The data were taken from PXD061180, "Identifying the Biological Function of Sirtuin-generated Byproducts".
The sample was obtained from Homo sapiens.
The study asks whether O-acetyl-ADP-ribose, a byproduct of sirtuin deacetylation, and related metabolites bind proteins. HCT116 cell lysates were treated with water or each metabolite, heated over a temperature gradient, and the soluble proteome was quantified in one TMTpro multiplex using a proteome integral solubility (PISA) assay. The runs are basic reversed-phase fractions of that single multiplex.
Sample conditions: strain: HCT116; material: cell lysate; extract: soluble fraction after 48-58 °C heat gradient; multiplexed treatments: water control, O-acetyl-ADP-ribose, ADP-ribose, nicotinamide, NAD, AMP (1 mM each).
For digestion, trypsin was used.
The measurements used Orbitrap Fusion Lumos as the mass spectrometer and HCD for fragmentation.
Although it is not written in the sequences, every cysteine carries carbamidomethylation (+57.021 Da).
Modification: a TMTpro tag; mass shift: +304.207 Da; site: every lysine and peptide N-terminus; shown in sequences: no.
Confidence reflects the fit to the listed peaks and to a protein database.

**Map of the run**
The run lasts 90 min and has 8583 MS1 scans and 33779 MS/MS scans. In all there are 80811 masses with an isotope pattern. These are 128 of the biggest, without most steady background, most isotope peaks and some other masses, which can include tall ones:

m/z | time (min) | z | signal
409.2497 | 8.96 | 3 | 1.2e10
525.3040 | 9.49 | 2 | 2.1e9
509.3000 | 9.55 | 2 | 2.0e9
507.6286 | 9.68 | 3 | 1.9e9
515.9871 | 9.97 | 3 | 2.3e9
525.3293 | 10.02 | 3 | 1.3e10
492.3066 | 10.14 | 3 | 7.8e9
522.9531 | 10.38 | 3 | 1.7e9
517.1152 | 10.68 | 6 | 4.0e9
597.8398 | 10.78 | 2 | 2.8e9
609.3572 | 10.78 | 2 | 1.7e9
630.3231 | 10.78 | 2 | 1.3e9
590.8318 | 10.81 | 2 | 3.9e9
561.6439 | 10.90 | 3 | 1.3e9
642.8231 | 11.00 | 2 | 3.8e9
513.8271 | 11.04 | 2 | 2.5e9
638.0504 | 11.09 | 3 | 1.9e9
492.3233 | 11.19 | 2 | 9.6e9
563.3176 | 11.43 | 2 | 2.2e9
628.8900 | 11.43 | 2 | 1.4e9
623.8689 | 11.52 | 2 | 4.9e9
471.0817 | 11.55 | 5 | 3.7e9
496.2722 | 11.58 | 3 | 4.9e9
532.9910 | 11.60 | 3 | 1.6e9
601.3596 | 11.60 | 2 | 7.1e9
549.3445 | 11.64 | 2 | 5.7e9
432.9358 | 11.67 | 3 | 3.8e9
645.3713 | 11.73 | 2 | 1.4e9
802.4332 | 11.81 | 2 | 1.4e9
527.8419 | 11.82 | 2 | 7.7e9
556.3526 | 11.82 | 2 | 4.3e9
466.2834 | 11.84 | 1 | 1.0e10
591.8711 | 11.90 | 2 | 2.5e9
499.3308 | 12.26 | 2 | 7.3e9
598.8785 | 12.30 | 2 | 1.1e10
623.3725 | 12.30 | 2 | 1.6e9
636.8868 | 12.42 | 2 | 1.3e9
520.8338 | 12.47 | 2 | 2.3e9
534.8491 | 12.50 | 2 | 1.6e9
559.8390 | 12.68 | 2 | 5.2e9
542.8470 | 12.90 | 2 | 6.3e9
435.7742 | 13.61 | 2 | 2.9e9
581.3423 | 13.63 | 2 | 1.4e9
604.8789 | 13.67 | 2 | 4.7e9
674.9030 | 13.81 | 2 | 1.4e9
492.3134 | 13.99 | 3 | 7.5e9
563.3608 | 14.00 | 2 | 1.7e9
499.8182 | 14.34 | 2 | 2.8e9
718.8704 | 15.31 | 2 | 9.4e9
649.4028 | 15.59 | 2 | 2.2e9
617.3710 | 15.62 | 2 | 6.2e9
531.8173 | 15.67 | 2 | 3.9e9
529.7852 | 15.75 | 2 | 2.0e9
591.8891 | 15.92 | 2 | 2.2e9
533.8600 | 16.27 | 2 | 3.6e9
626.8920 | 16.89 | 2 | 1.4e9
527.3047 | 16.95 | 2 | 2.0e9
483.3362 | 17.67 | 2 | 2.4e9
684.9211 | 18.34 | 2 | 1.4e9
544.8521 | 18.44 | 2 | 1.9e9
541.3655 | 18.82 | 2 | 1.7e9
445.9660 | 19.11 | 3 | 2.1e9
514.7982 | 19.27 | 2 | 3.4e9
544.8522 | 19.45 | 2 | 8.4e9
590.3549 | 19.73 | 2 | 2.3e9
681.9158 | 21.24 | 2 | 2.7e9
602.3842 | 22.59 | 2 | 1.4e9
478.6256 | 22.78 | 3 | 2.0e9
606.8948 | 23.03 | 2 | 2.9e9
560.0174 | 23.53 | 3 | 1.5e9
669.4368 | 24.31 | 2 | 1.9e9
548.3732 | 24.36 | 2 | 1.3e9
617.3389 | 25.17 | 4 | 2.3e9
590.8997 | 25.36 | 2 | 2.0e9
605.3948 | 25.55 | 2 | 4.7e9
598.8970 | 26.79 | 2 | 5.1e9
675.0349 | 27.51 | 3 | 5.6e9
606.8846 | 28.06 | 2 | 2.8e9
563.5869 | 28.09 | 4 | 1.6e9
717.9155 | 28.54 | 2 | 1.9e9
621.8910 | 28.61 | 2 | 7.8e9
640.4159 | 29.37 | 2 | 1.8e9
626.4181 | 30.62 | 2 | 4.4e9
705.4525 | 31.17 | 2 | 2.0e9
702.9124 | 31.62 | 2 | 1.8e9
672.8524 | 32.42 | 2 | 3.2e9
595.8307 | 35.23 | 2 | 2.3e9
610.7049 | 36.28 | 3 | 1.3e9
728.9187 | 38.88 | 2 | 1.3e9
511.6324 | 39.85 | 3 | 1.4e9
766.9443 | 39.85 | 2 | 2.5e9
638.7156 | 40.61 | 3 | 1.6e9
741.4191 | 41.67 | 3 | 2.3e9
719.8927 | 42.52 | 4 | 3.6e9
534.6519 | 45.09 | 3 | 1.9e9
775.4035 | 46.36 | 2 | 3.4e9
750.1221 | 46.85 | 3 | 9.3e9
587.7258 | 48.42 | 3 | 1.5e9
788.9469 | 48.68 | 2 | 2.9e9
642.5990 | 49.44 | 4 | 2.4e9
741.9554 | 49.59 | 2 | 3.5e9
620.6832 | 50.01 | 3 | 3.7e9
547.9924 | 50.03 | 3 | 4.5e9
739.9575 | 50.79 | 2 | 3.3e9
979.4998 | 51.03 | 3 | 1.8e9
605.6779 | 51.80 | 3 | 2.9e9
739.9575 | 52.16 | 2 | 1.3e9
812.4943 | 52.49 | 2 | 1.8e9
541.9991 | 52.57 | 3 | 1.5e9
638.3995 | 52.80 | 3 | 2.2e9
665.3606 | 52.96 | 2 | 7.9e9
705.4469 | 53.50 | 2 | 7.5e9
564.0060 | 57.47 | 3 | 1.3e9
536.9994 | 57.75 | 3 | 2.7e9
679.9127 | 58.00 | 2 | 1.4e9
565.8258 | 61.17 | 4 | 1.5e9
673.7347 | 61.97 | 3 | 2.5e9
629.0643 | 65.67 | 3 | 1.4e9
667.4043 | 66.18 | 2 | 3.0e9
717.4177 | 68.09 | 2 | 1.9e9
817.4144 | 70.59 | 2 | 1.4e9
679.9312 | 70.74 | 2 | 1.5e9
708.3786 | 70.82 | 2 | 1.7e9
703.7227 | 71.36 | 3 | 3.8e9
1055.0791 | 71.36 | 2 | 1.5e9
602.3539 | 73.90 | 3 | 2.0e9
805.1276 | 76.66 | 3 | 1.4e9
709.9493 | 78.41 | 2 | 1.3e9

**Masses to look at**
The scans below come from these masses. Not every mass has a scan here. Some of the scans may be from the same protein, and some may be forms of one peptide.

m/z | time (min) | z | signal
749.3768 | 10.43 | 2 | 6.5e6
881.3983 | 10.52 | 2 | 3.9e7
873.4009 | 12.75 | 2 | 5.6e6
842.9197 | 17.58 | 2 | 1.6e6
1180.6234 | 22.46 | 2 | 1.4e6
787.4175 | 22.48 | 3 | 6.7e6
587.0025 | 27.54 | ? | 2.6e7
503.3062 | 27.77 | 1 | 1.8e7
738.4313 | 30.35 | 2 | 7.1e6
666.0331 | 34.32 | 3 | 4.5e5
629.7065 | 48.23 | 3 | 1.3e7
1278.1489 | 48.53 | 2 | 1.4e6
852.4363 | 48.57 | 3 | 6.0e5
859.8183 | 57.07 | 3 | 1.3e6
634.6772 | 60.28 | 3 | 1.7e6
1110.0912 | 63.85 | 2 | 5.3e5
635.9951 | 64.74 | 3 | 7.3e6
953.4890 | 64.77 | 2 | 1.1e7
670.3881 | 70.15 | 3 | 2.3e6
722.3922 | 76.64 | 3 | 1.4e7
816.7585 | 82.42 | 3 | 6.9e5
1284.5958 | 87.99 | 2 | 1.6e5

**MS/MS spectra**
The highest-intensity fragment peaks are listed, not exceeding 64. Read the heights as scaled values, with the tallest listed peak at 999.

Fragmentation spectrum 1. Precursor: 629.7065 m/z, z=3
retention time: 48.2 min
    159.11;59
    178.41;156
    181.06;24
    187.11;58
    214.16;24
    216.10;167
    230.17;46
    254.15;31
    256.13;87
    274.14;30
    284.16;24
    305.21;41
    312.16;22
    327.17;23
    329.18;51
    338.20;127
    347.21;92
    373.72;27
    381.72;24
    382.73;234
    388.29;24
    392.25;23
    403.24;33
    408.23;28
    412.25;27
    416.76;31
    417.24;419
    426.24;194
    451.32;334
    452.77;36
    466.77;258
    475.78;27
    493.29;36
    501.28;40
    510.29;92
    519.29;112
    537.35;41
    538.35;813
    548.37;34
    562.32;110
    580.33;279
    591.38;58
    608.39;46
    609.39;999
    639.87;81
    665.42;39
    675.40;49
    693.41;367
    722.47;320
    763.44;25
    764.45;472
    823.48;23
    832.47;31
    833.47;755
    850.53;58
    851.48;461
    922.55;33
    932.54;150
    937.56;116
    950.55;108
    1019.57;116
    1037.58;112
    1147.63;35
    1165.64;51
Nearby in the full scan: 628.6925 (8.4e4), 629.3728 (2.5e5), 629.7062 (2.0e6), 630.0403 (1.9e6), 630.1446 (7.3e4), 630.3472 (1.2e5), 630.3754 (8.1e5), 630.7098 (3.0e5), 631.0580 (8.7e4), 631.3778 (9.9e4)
What each peak is: 451.32 y1, 538.35 y2, 609.39 y3, 722.47 y4, 850.53 y5, 937.56 y6, 392.25 b1, 493.29 b2, 580.33 b3, 693.41 b4, 764.45 b5, 851.48 b6, 950.55 b7, 1037.58 b8, 1165.64 b9, 591.38 y3-H2O, 416.76 y5-H2O²⁺, 562.32 b3-H2O, 675.40 b4-H2O, 833.47 b6-H2O, 932.54 b7-H2O, 1019.57 b8-H2O, 1147.63 b9-H2O, 665.42 a4, 823.48 a6, 922.55 a7, 159.11 internal-SV-CO, 187.11 internal-SV, 216.10 internal-SQ, 256.13 internal-SVS-H2O, 274.14 internal-SVS, 329.18 internal-SQL, 305.21 tag ion
Sequence: STSLASVSQLASK [almost certain, 99%]
Source protein: CDKN2A-interacting protein (CDKN2AIP, Q9NXV6)

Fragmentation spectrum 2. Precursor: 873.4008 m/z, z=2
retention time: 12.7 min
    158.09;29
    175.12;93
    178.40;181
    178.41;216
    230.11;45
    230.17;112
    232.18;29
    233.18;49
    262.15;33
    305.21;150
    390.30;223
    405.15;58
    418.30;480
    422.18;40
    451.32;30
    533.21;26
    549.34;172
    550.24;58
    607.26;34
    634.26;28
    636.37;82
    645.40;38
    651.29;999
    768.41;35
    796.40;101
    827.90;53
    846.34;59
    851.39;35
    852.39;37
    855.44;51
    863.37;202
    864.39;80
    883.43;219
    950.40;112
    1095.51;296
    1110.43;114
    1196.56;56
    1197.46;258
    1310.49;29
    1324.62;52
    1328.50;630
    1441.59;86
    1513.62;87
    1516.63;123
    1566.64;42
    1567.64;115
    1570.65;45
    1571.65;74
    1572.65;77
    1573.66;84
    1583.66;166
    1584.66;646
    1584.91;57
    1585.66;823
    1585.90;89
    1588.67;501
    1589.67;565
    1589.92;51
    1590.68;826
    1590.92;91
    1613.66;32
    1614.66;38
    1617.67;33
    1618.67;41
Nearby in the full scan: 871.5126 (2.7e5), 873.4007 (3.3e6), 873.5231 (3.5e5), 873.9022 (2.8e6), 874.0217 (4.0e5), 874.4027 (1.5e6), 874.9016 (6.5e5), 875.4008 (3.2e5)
What each peak is: 175.12 y1, 262.15 y2, 422.18 y3, 550.24 y4, 651.29 y5, 863.37 y7, 950.40 y8, 1110.43 y9, 1197.46 y10, 1328.50 y11, 418.30 b1, 549.34 b2, 636.37 b3, 796.40 b4, 883.43 b5, 1095.51 b7, 1196.56 b8, 1324.62 b9, 158.09 y1-NH3, 405.15 y3-NH3, 533.21 y4-NH3, 634.26 y5-NH3, 846.34 y7-NH3, 1310.49 y11-H2O, 390.30 a1, 768.41 a4, 855.44 a5, 864.39 precursor-H2O²⁺, 230.11 internal-TQ, 305.21 tag ion
Sequence: IMSCSPDTQCSR [almost certain, 99%]
Source protein: (E3-independent) E2 ubiquitin-conjugating enzyme (UBE2O, Q9C0C9)

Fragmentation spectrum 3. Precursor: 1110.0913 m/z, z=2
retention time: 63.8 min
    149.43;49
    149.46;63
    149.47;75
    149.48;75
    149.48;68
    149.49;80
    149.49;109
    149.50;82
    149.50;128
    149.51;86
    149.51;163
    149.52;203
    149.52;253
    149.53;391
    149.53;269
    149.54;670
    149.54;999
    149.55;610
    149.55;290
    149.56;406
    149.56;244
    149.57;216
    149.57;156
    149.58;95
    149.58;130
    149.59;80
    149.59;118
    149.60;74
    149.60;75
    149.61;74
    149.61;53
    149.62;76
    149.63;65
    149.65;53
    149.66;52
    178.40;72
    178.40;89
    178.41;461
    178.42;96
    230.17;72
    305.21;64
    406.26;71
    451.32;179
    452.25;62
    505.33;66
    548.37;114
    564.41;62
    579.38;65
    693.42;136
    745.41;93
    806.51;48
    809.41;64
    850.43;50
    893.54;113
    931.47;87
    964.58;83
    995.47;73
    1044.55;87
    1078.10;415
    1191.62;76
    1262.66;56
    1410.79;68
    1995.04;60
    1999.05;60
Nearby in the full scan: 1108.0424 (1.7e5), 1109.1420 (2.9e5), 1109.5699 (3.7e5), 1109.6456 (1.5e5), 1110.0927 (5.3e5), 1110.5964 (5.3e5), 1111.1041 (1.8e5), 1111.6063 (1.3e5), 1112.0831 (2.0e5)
What each peak is: 451.32 y1, 579.38 y2, 693.42 y3, 806.51 y4, 893.54 y5, 964.58 y6, 1410.79 y10, 452.25 b1, 809.41 b4, 995.47 b6, 745.41 b4-CH4SO, 931.47 b6-CH4SO, 1044.55 b7-CH4SO, 1191.62 b8-CH4SO, 1262.66 b9-CH4SO, 1078.10 precursor-CH4SO²⁺, 305.21 tag ion
Sequence: M(ox)IEDGEIFASINQK [highly likely, 90%]
Source protein: COP9 signalosome complex subunit 3 (COPS3, Q9UNS2)

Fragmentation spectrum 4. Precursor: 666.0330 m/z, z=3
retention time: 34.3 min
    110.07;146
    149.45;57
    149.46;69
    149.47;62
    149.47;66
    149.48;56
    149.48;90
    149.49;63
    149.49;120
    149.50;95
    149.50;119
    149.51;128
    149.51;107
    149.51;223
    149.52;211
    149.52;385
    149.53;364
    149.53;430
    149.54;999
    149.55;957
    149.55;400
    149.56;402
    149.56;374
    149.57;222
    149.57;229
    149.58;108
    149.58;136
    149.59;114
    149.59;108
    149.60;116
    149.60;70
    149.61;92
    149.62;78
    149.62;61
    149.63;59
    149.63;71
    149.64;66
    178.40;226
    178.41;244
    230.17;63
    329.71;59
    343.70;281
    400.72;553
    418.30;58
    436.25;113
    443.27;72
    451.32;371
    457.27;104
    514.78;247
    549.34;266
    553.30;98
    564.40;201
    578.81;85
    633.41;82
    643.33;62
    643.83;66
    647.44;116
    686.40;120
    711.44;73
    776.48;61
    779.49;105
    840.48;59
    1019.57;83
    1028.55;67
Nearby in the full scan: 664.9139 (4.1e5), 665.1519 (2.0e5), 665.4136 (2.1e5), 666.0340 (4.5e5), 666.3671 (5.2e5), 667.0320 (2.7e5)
What each peak is: 451.32 y1, 564.40 y2, 711.44 y3, 840.48 y4, 436.25 b1, 549.34 b2, 686.40 b3, 343.70 b3²⁺, 400.72 b4²⁺, 457.27 b5²⁺, 1028.55 b6, 514.78 b6²⁺, 578.81 b7²⁺, 643.33 b8²⁺, 647.44 y3-CH4SO, 776.48 y4-CH4SO, 1019.57 y6-CH4SO, 110.07 imm. H, 643.83 b8²⁺+i
Sequence: MLHNIDQEM(ox)LK [almost certain, 99%]
Source protein: COP9 signalosome complex subunit 3 (COPS3, Q9UNS2)

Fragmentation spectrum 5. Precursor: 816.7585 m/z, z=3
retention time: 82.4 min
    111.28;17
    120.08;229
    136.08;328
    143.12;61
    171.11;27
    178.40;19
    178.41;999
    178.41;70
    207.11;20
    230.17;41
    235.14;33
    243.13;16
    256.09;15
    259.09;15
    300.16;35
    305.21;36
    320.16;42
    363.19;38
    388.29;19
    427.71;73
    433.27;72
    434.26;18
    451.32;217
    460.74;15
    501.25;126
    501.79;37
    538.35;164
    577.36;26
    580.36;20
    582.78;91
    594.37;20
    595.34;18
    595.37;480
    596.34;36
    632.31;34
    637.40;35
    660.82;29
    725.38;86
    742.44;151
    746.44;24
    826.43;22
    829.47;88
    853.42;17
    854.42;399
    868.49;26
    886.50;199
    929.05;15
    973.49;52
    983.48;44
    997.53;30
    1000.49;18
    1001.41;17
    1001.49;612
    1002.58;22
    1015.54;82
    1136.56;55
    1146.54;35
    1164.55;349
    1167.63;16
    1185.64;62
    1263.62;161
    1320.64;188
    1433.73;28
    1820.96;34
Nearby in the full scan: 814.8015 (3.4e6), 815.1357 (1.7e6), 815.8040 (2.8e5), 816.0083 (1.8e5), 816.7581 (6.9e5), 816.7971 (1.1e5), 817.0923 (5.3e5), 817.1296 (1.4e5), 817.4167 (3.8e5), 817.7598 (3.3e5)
What each peak is: 451.32 y1, 538.35 y2, 595.37 y3, 742.44 y4, 829.47 y5, 886.50 y6, 1015.54 y7, 1185.64 y9, 433.27 b1, 596.34 b2, 725.38 b3, 854.42 b4, 1001.49 b5, 1164.55 b6, 1263.62 b7, 1320.64 b8, 1433.73 b9, 577.36 y3-H2O, 868.49 y6-H2O, 997.53 y7-H2O, 1167.63 y9-H2O, 983.48 b5-H2O, 1146.54 b6-H2O, 826.43 a4, 973.49 a5, 1136.56 a6, 143.12 internal-GL-CO, 171.11 internal-GL, 243.13 internal-LE, 259.09 internal-EE, 300.16 internal-GLE, 320.16 internal-YVG, 120.08 imm. F, 136.08 imm. Y, 305.21 tag ion
Sequence: QYEEFYVGLEGSFGSK [almost certain, 99%]
Source protein: DNA replication licensing factor MCM3 (MCM3, P25205)

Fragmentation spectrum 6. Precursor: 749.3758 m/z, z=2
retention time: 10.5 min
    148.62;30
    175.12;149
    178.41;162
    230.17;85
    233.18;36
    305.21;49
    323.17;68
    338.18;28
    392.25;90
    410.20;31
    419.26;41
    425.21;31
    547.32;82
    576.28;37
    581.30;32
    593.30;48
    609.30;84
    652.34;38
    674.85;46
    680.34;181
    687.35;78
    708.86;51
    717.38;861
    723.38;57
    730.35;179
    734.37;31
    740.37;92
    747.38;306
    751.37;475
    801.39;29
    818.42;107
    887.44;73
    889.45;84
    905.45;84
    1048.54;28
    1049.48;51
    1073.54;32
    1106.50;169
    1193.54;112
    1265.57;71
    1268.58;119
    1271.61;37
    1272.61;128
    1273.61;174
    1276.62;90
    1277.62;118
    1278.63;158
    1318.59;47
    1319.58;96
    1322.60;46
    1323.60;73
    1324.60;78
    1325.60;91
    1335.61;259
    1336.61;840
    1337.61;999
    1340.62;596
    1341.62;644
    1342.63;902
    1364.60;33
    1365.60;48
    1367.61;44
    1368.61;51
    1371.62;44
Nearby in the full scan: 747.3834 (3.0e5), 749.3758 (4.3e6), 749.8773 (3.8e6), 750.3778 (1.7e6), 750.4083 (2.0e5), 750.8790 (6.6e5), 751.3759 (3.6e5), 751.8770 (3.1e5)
What each peak is: 175.12 y1, 338.18 y2, 425.21 y3, 593.30 y5, 747.38 y7, 818.42 y8, 889.45 y9, 1049.48 y10, 1106.50 y11, 392.25 b1, 609.30 b3, 680.34 b4, 751.37 b5, 905.45 b7, 1073.54 b9, 576.28 y5-NH3, 730.35 y7-NH3, 801.39 y8-NH3, 887.44 b7-H2O, 581.30 a3, 652.34 a4, 723.38 a5, 740.37 precursor-H2O²⁺, 323.17 internal-APGP, 410.20 internal-PGPAS, 305.21 tag ion
Sequence: SGCAAPGPASYR [almost certain, 99%]
Source protein: Transcription cofactor vestigial-like protein 4 (VGLL4, Q14135)

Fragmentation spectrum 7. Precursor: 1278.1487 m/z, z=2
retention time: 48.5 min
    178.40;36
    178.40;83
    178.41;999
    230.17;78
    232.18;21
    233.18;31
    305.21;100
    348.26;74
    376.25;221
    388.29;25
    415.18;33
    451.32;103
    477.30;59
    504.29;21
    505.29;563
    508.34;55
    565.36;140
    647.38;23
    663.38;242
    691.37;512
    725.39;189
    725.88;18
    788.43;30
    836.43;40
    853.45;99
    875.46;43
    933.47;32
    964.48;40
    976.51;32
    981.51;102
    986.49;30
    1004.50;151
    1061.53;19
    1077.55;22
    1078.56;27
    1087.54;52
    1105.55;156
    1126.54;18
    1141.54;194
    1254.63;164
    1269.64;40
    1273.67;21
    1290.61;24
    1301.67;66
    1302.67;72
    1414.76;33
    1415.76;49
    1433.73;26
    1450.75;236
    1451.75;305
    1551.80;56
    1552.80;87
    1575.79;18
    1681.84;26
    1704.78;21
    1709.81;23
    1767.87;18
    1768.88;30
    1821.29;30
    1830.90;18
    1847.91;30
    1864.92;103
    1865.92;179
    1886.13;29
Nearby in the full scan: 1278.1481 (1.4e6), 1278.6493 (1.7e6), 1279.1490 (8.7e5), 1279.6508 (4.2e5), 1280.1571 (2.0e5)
What each peak is: 451.32 y1, 508.34 y2, 565.36 y3, 725.39 y4, 853.45 y5, 981.51 y6, 1141.54 y7, 1254.63 y8, 1450.75 y10, 725.88 y10²⁺, 1551.80 y11, 1767.87 y13, 1864.92 y14, 376.25 b1, 505.29 b2, 691.37 b3, 788.43 b4, 875.46 b5, 1004.50 b6, 1105.55 b7, 1301.67 b9, 1414.76 b10, 1830.90 b13, 836.43 y5-NH3, 964.48 y6-NH3, 1433.73 y10-NH3, 1847.91 y14-NH3, 986.49 b6-H2O, 1087.54 b7-H2O, 348.26 a1, 477.30 a2, 663.38 a3, 976.51 a6, 1077.55 a7, 1273.67 a9, 1269.64 precursor-NH3²⁺, 415.18 internal-PSET, 305.21 tag ion, 1078.56 a7+i, 1302.67 b9+i, 1415.76 b10+i, 1451.75 y10+i, 1552.80 y11+i, 1768.88 y13+i, 1865.92 y14+i
Sequence: AEWPSETPVLCQQCGGK [almost certain, 99%]
Source protein: (E3-independent) E2 ubiquitin-conjugating enzyme (UBE2O, Q9C0C9)

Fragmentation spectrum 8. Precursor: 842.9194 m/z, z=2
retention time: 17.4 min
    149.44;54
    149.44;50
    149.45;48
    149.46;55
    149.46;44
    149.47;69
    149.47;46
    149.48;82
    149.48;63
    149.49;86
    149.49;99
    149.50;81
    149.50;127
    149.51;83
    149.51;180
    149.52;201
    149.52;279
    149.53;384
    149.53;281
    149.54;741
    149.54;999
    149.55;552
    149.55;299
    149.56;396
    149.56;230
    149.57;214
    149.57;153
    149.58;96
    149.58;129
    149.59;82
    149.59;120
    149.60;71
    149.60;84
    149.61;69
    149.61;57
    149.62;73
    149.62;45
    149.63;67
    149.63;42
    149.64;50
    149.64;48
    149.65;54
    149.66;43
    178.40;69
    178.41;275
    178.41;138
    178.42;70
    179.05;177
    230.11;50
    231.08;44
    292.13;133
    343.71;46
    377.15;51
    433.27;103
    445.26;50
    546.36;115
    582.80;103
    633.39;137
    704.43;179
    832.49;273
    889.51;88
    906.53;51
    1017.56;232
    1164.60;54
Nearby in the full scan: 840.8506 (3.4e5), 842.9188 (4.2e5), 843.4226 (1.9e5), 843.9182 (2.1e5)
What each peak is: 179.05 y1, 292.13 y2, 433.27 b1, 546.36 b2, 633.39 b3, 704.43 b4, 832.49 b5, 889.51 b6, 1017.56 b7, 1164.60 b8
Sequence: QLSAQGQM(ox)TQLC [almost certain, 99%]
Source protein: COP9 signalosome complex subunit 3 (COPS3, Q9UNS2)

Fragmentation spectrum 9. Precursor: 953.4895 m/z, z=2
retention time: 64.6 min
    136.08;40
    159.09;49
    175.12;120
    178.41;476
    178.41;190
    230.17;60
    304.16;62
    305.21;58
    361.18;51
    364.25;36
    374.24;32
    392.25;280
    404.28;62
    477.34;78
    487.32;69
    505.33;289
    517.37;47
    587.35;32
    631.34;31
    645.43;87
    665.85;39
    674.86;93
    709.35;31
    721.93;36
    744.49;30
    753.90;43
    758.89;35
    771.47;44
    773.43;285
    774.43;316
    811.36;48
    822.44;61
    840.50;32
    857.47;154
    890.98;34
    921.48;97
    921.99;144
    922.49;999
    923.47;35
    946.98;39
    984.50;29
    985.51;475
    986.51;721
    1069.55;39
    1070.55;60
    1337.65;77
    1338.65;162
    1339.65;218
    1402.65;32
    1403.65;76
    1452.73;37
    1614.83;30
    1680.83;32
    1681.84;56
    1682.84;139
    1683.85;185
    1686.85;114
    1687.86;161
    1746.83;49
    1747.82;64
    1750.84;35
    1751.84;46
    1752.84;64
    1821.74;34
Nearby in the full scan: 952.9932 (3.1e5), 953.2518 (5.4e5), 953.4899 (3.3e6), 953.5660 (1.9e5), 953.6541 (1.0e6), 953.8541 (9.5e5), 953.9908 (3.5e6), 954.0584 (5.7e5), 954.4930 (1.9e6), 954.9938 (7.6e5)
What each peak is: 175.12 y1, 304.16 y2, 361.18 y3, 587.35 y5, 773.43 y6, 985.51 y8, 392.25 b1, 505.33 b2, 1337.65 y12-CH4SO, 487.32 b2-H2O, 857.47 b6-CH4SO, 1069.55 b8-CH4SO, 364.25 a1, 477.34 a2, 159.09 imm. W, 305.21 tag ion
Sequence: SLPGM(ox)DPDWLIGER [highly likely, 90%]; else SLP(ox)GMDPDWLIGER [less likely, 5%]
Source protein: Endophilin-B2 (SH3GLB2, Q9NR46)

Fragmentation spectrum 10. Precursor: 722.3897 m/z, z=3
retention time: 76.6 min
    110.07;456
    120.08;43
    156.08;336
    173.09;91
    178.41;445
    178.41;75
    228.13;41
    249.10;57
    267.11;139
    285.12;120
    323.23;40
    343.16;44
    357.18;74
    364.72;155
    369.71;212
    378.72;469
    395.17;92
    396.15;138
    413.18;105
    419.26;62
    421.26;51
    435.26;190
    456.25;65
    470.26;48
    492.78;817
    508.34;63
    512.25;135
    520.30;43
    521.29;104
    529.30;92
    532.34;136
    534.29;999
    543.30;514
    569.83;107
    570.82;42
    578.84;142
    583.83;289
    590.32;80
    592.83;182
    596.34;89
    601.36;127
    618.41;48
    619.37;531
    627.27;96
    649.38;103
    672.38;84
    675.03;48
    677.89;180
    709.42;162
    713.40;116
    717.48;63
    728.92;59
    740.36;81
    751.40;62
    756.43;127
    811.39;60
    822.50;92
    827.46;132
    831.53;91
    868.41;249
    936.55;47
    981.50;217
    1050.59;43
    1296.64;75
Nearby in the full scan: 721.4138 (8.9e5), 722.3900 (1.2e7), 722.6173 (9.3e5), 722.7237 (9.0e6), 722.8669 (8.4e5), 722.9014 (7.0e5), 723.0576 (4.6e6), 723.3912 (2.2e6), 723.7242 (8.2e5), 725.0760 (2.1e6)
What each peak is: 156.08 y1, 285.12 y2, 413.18 y3, 512.25 y4, 627.27 y5, 740.36 y6, 811.39 y7, 868.41 y8, 981.50 y9, 1296.64 y12, 419.26 b1, 532.34 b2, 619.37 b3, 756.43 b4, 378.72 b4²⁺, 435.26 b5²⁺, 492.78 b6²⁺, 543.30 b7²⁺, 592.83 b8²⁺, 649.38 b9²⁺, 677.89 b10²⁺, 713.40 b11²⁺, 827.46 b13²⁺, 267.11 y2-H2O, 395.17 y3-H2O, 396.15 y3-NH3, 601.36 b3-H2O, 369.71 b4-H2O²⁺, 534.29 b7-H2O²⁺, 583.83 b8-H2O²⁺, 228.13 internal-VQ, 343.16 internal-DVQ, 357.18 internal-VQE, 456.25 internal-LDVQ, 110.07 imm. H
Sequence: NLSHLDTVLGALDVQEH [almost certain, 99%]
Source protein: COP9 signalosome complex subunit 3 (COPS3, Q9UNS2)

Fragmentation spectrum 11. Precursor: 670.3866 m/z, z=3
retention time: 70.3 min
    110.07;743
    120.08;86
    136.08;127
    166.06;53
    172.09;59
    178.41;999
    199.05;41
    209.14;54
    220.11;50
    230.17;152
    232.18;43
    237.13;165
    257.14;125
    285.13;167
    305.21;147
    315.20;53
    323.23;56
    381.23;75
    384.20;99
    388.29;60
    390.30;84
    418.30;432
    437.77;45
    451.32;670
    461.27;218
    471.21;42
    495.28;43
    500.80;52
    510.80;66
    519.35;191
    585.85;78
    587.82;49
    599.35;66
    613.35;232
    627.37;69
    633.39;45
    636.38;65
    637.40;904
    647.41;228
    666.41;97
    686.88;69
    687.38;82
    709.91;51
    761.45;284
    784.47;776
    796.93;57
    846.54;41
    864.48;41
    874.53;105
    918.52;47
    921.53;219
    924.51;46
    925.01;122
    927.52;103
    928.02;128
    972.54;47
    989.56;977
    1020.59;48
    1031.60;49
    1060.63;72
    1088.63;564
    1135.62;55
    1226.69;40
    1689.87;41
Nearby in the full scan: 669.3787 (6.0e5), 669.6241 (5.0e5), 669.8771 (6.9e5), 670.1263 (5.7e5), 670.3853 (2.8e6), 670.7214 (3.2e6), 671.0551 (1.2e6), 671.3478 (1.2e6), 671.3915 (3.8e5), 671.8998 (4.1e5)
What each peak is: 451.32 y1, 637.40 y2, 784.47 y3, 921.53 y4, 461.27 y4²⁺, 1020.59 y5, 510.80 y5²⁺, 1135.62 y6, 418.30 b1, 519.35 b2, 647.41 b3, 761.45 b4, 874.53 b5, 989.56 b6, 1088.63 b7, 613.35 b8²⁺, 686.88 b9²⁺, 972.54 b6-NH3, 390.30 a1, 846.54 a5, 1060.63 a7, 209.14 internal-VH-CO, 237.13 internal-VH, 257.14 internal-HF-CO, 285.13 internal-HF, 384.20 internal-VHF, 471.21 internal-HFW, 110.07 imm. H, 120.08 imm. F, 305.21 tag ion, 687.38 b9²⁺+i
Sequence: ITQNLDVHFWK [almost certain, 99%]
Source protein: Hormone-sensitive lipase (LIPE, Q05469)

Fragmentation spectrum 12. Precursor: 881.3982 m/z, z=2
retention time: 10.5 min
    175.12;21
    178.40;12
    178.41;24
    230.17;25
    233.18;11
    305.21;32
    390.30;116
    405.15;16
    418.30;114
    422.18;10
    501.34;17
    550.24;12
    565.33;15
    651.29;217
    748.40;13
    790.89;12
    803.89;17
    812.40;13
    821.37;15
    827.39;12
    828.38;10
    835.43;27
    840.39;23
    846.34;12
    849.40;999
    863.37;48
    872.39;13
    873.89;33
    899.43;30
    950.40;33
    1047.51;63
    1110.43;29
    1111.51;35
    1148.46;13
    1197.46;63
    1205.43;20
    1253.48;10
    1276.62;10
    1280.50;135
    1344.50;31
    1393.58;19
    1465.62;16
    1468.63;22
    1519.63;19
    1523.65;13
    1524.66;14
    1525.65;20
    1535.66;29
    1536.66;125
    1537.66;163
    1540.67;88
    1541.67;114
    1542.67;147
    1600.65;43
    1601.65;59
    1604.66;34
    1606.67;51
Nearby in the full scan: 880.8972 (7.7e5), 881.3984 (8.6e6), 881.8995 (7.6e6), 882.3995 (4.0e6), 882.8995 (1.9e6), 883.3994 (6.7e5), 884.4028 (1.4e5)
Relative to scan 2, this peptide measures about 15.99 Da heavier. Shared peaks include that scan's y1, y3, y4, y5, y7, y8, y9 and y10. Shifted by that mass: that scan's b2 to 565.33, b4 to 812.40, b5 to 899.43, b7 to 1111.51, y11 to 1344.50.
What each peak is: 175.12 y1, 422.18 y3, 550.24 y4, 651.29 y5, 863.37 y7, 950.40 y8, 1110.43 y9, 1197.46 y10, 1344.50 y11, 418.30 b1, 565.33 b2, 812.40 b4, 899.43 b5, 1111.51 b7, 405.15 y3-NH3, 846.34 y7-NH3, 1280.50 y11-CH4SO, 501.34 b2-CH4SO, 748.40 b4-CH4SO, 835.43 b5-CH4SO, 1047.51 b7-CH4SO, 1276.62 b9-CH4SO, 390.30 a1, 849.40 precursor-CH4SO²⁺, 872.39 precursor-H2O²⁺, 305.21 tag ion
Sequence: IM(ox)SCSPDTQCSR [almost certain, 99%]
Source protein: (E3-independent) E2 ubiquitin-conjugating enzyme (UBE2O, Q9C0C9)

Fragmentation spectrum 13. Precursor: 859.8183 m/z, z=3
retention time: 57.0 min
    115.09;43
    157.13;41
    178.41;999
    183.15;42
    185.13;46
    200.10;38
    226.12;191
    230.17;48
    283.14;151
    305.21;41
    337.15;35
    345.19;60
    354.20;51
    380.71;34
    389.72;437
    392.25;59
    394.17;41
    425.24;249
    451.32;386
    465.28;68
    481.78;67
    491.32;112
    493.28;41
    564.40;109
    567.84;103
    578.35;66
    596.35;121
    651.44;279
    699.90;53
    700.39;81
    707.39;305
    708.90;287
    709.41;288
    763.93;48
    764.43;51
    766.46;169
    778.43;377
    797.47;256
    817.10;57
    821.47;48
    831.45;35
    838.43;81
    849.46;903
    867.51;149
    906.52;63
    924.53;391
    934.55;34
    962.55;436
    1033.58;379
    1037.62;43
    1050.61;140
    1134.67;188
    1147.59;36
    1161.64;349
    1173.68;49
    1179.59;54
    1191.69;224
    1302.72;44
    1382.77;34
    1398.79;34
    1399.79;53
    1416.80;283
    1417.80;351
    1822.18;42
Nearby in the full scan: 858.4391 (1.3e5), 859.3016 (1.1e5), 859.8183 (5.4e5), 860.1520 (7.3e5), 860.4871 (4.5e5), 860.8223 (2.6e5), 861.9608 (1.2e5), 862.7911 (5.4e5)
What each peak is: 451.32 y1, 564.40 y2, 651.44 y3, 766.46 y4, 867.51 y5, 924.53 y6, 1037.62 y7, 1134.67 y8, 567.84 y8²⁺, 1191.69 y9, 596.35 y9²⁺, 1416.80 y11, 708.90 y11²⁺, 392.25 b1, 491.32 b2, 578.35 b3, 707.39 b4, 778.43 b5, 849.46 b6, 962.55 b7, 1033.58 b8, 1161.64 b9, 906.52 y6-H2O, 1173.68 y9-H2O, 1302.72 y10-NH3, 1398.79 y11-H2O, 699.90 y11-H2O²⁺, 700.39 y11-NH3²⁺, 763.93 y12-H2O²⁺, 831.45 b6-H2O, 821.47 a6, 934.55 a7, 157.13 internal-AL-CO, 185.13 internal-AL, 200.10 internal-AQ, 226.12 internal-QP, 283.14 internal-PQG, 493.28 internal-PQGPL, 305.21 tag ion, 709.41 y11²⁺+i, 764.43 y12-H2O²⁺+i, 1399.79 y11-H2O+i, 1417.80 y11+i
Sequence: SVSEAALAQPQGPLGTDSLK [almost certain, 99%]
Source protein: Hormone-sensitive lipase (LIPE, Q05469)

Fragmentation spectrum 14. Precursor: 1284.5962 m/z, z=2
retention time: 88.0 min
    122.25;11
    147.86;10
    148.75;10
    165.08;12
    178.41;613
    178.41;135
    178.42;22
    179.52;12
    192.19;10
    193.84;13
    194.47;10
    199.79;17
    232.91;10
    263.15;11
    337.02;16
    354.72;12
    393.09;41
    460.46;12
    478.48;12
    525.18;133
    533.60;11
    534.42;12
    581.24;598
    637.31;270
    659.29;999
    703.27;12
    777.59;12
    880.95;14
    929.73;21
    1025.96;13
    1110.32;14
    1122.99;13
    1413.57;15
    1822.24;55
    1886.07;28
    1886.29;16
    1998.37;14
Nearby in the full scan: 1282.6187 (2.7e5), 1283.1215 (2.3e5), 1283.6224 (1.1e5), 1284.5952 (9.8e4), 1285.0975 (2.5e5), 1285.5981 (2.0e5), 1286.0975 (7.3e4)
What each peak is: no ion series assigned
Sequence: unknown

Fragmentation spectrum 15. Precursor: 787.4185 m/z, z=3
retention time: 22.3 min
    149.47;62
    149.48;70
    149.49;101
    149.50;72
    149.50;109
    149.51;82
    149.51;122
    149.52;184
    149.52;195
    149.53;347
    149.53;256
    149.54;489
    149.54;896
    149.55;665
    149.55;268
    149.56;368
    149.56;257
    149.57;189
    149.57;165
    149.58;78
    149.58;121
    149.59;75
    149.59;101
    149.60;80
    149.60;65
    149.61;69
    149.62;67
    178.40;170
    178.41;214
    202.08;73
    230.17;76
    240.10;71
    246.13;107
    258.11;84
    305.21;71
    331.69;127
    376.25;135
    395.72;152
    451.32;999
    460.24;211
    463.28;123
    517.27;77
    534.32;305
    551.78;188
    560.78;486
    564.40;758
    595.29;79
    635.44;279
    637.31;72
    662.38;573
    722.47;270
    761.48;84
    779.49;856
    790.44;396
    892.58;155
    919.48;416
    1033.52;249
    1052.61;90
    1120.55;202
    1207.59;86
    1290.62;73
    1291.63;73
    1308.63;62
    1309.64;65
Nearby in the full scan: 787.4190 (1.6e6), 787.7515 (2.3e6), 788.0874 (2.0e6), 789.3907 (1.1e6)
What each peak is: 451.32 y1, 564.40 y2, 635.44 y3, 722.47 y4, 779.49 y5, 892.58 y6, 1052.61 y7, 376.25 b1, 463.28 b2, 534.32 b3, 662.38 b4, 790.44 b5, 919.48 b6, 1033.52 b7, 1120.55 b8, 1207.59 b9, 1308.63 b10, 761.48 y5-H2O, 1290.62 b10-H2O, 202.08 internal-NS, 240.10 internal-QE-H2O, 258.11 internal-QE, 305.21 tag ion, 1291.63 b10-H2O+i, 1309.64 b10+i
Sequence: ASAQQENSSTCIGSAIK [almost certain, 99%]
Source protein: CDKN2A-interacting protein (CDKN2AIP, Q9NXV6)

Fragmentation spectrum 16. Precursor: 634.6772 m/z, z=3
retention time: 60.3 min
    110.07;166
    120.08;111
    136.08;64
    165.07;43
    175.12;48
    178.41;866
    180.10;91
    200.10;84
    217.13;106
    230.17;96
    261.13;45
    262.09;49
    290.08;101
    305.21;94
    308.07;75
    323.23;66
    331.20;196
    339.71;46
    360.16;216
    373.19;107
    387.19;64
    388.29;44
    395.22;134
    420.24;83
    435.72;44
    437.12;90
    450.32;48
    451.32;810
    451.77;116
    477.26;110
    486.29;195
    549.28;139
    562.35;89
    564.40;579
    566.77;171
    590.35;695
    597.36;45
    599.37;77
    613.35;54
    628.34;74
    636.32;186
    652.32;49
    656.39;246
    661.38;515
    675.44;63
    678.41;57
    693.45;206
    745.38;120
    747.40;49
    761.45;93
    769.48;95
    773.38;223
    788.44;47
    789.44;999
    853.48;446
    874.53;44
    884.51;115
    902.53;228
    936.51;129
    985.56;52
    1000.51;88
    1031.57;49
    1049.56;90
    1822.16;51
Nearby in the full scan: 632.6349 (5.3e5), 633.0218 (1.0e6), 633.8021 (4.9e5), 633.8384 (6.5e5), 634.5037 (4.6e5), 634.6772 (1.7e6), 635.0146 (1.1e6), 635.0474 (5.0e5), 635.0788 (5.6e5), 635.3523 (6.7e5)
What each peak is: 451.32 y1, 564.40 y2, 693.45 y3, 853.48 y4, 1000.51 y5, 420.24 b1, 477.26 b2, 590.35 b3, 661.38 b4, 789.44 b5, 902.53 b6, 1049.56 b7, 675.44 y3-H2O, 936.51 y5-CH4SO, 985.56 b7-CH4SO, 562.35 a3, 761.45 a5, 874.53 a6, 613.35 precursor-CH4SO³⁺, 200.10 internal-AQ, 261.13 internal-LM(ox), 262.09 internal-CE-CO, 290.08 internal-CE, 308.07 internal-M(ox)C, 437.12 internal-M(ox)CE, 305.21 tag ion
Sequence: DGLAQLM(ox)CELK [highly likely, 90%]
Source protein: Bifunctional epoxide hydrolase 2 (EPHX2, P34913)

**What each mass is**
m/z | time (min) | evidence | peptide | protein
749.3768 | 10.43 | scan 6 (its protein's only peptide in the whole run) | SGCAAPGPASYR | VGLL4 (rests on one peptide)
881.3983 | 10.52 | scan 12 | IM(ox)SCSPDTQCSR | UBE2O
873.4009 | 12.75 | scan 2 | IMSCSPDTQCSR | UBE2O
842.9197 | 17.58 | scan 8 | QLSAQGQM(ox)TQLC | COPS3
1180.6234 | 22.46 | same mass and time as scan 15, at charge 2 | ASAQQENSSTCIGSAIK | CDKN2AIP
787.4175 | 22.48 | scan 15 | ASAQQENSSTCIGSAIK | CDKN2AIP
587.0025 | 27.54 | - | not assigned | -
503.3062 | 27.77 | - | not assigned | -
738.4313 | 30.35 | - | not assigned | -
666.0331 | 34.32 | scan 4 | MLHNIDQEM(ox)LK | COPS3
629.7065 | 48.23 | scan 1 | STSLASVSQLASK | CDKN2AIP
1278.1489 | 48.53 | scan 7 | AEWPSETPVLCQQCGGK | UBE2O
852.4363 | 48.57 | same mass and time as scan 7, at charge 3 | AEWPSETPVLCQQCGGK | UBE2O
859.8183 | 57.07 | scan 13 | SVSEAALAQPQGPLGTDSLK | LIPE
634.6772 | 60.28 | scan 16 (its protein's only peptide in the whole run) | DGLAQLM(ox)CELK | EPHX2 (rests on one peptide)
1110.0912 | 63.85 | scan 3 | M(ox)IEDGEIFASINQK | COPS3
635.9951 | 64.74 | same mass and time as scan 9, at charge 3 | SLPGM(ox)DPDWLIGER (site uncertain) | SH3GLB2
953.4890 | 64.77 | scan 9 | SLPGM(ox)DPDWLIGER (site uncertain) | SH3GLB2
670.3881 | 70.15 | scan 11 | ITQNLDVHFWK | LIPE
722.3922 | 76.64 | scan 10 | NLSHLDTVLGALDVQEH | COPS3
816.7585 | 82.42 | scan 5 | QYEEFYVGLEGSFGSK | MCM3
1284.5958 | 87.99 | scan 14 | not assigned | -

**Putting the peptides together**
- Scans 1 and 15: 2 peptides of CDKN2A-interacting protein (CDKN2AIP, Q9NXV6). These scans cover residues 168-184 and 387-399 of its 580 residues.
- Scans 2, 7 and 12: 2 peptides of (E3-independent) E2 ubiquitin-conjugating enzyme (UBE2O, Q9C0C9). These scans cover residues 397-408 and 900-916 of its 1292 residues.
- Scans 3, 4, 8 and 10: 4 peptides of COP9 signalosome complex subunit 3 (COPS3, Q9UNS2). These scans cover residues 14-25, 38-54, 341-354 and 372-382 of its 423 residues.
- Scans 11 and 13: 2 peptides of Hormone-sensitive lipase (LIPE, Q05469). These scans cover residues 530-540 and 853-872 of its 1076 residues.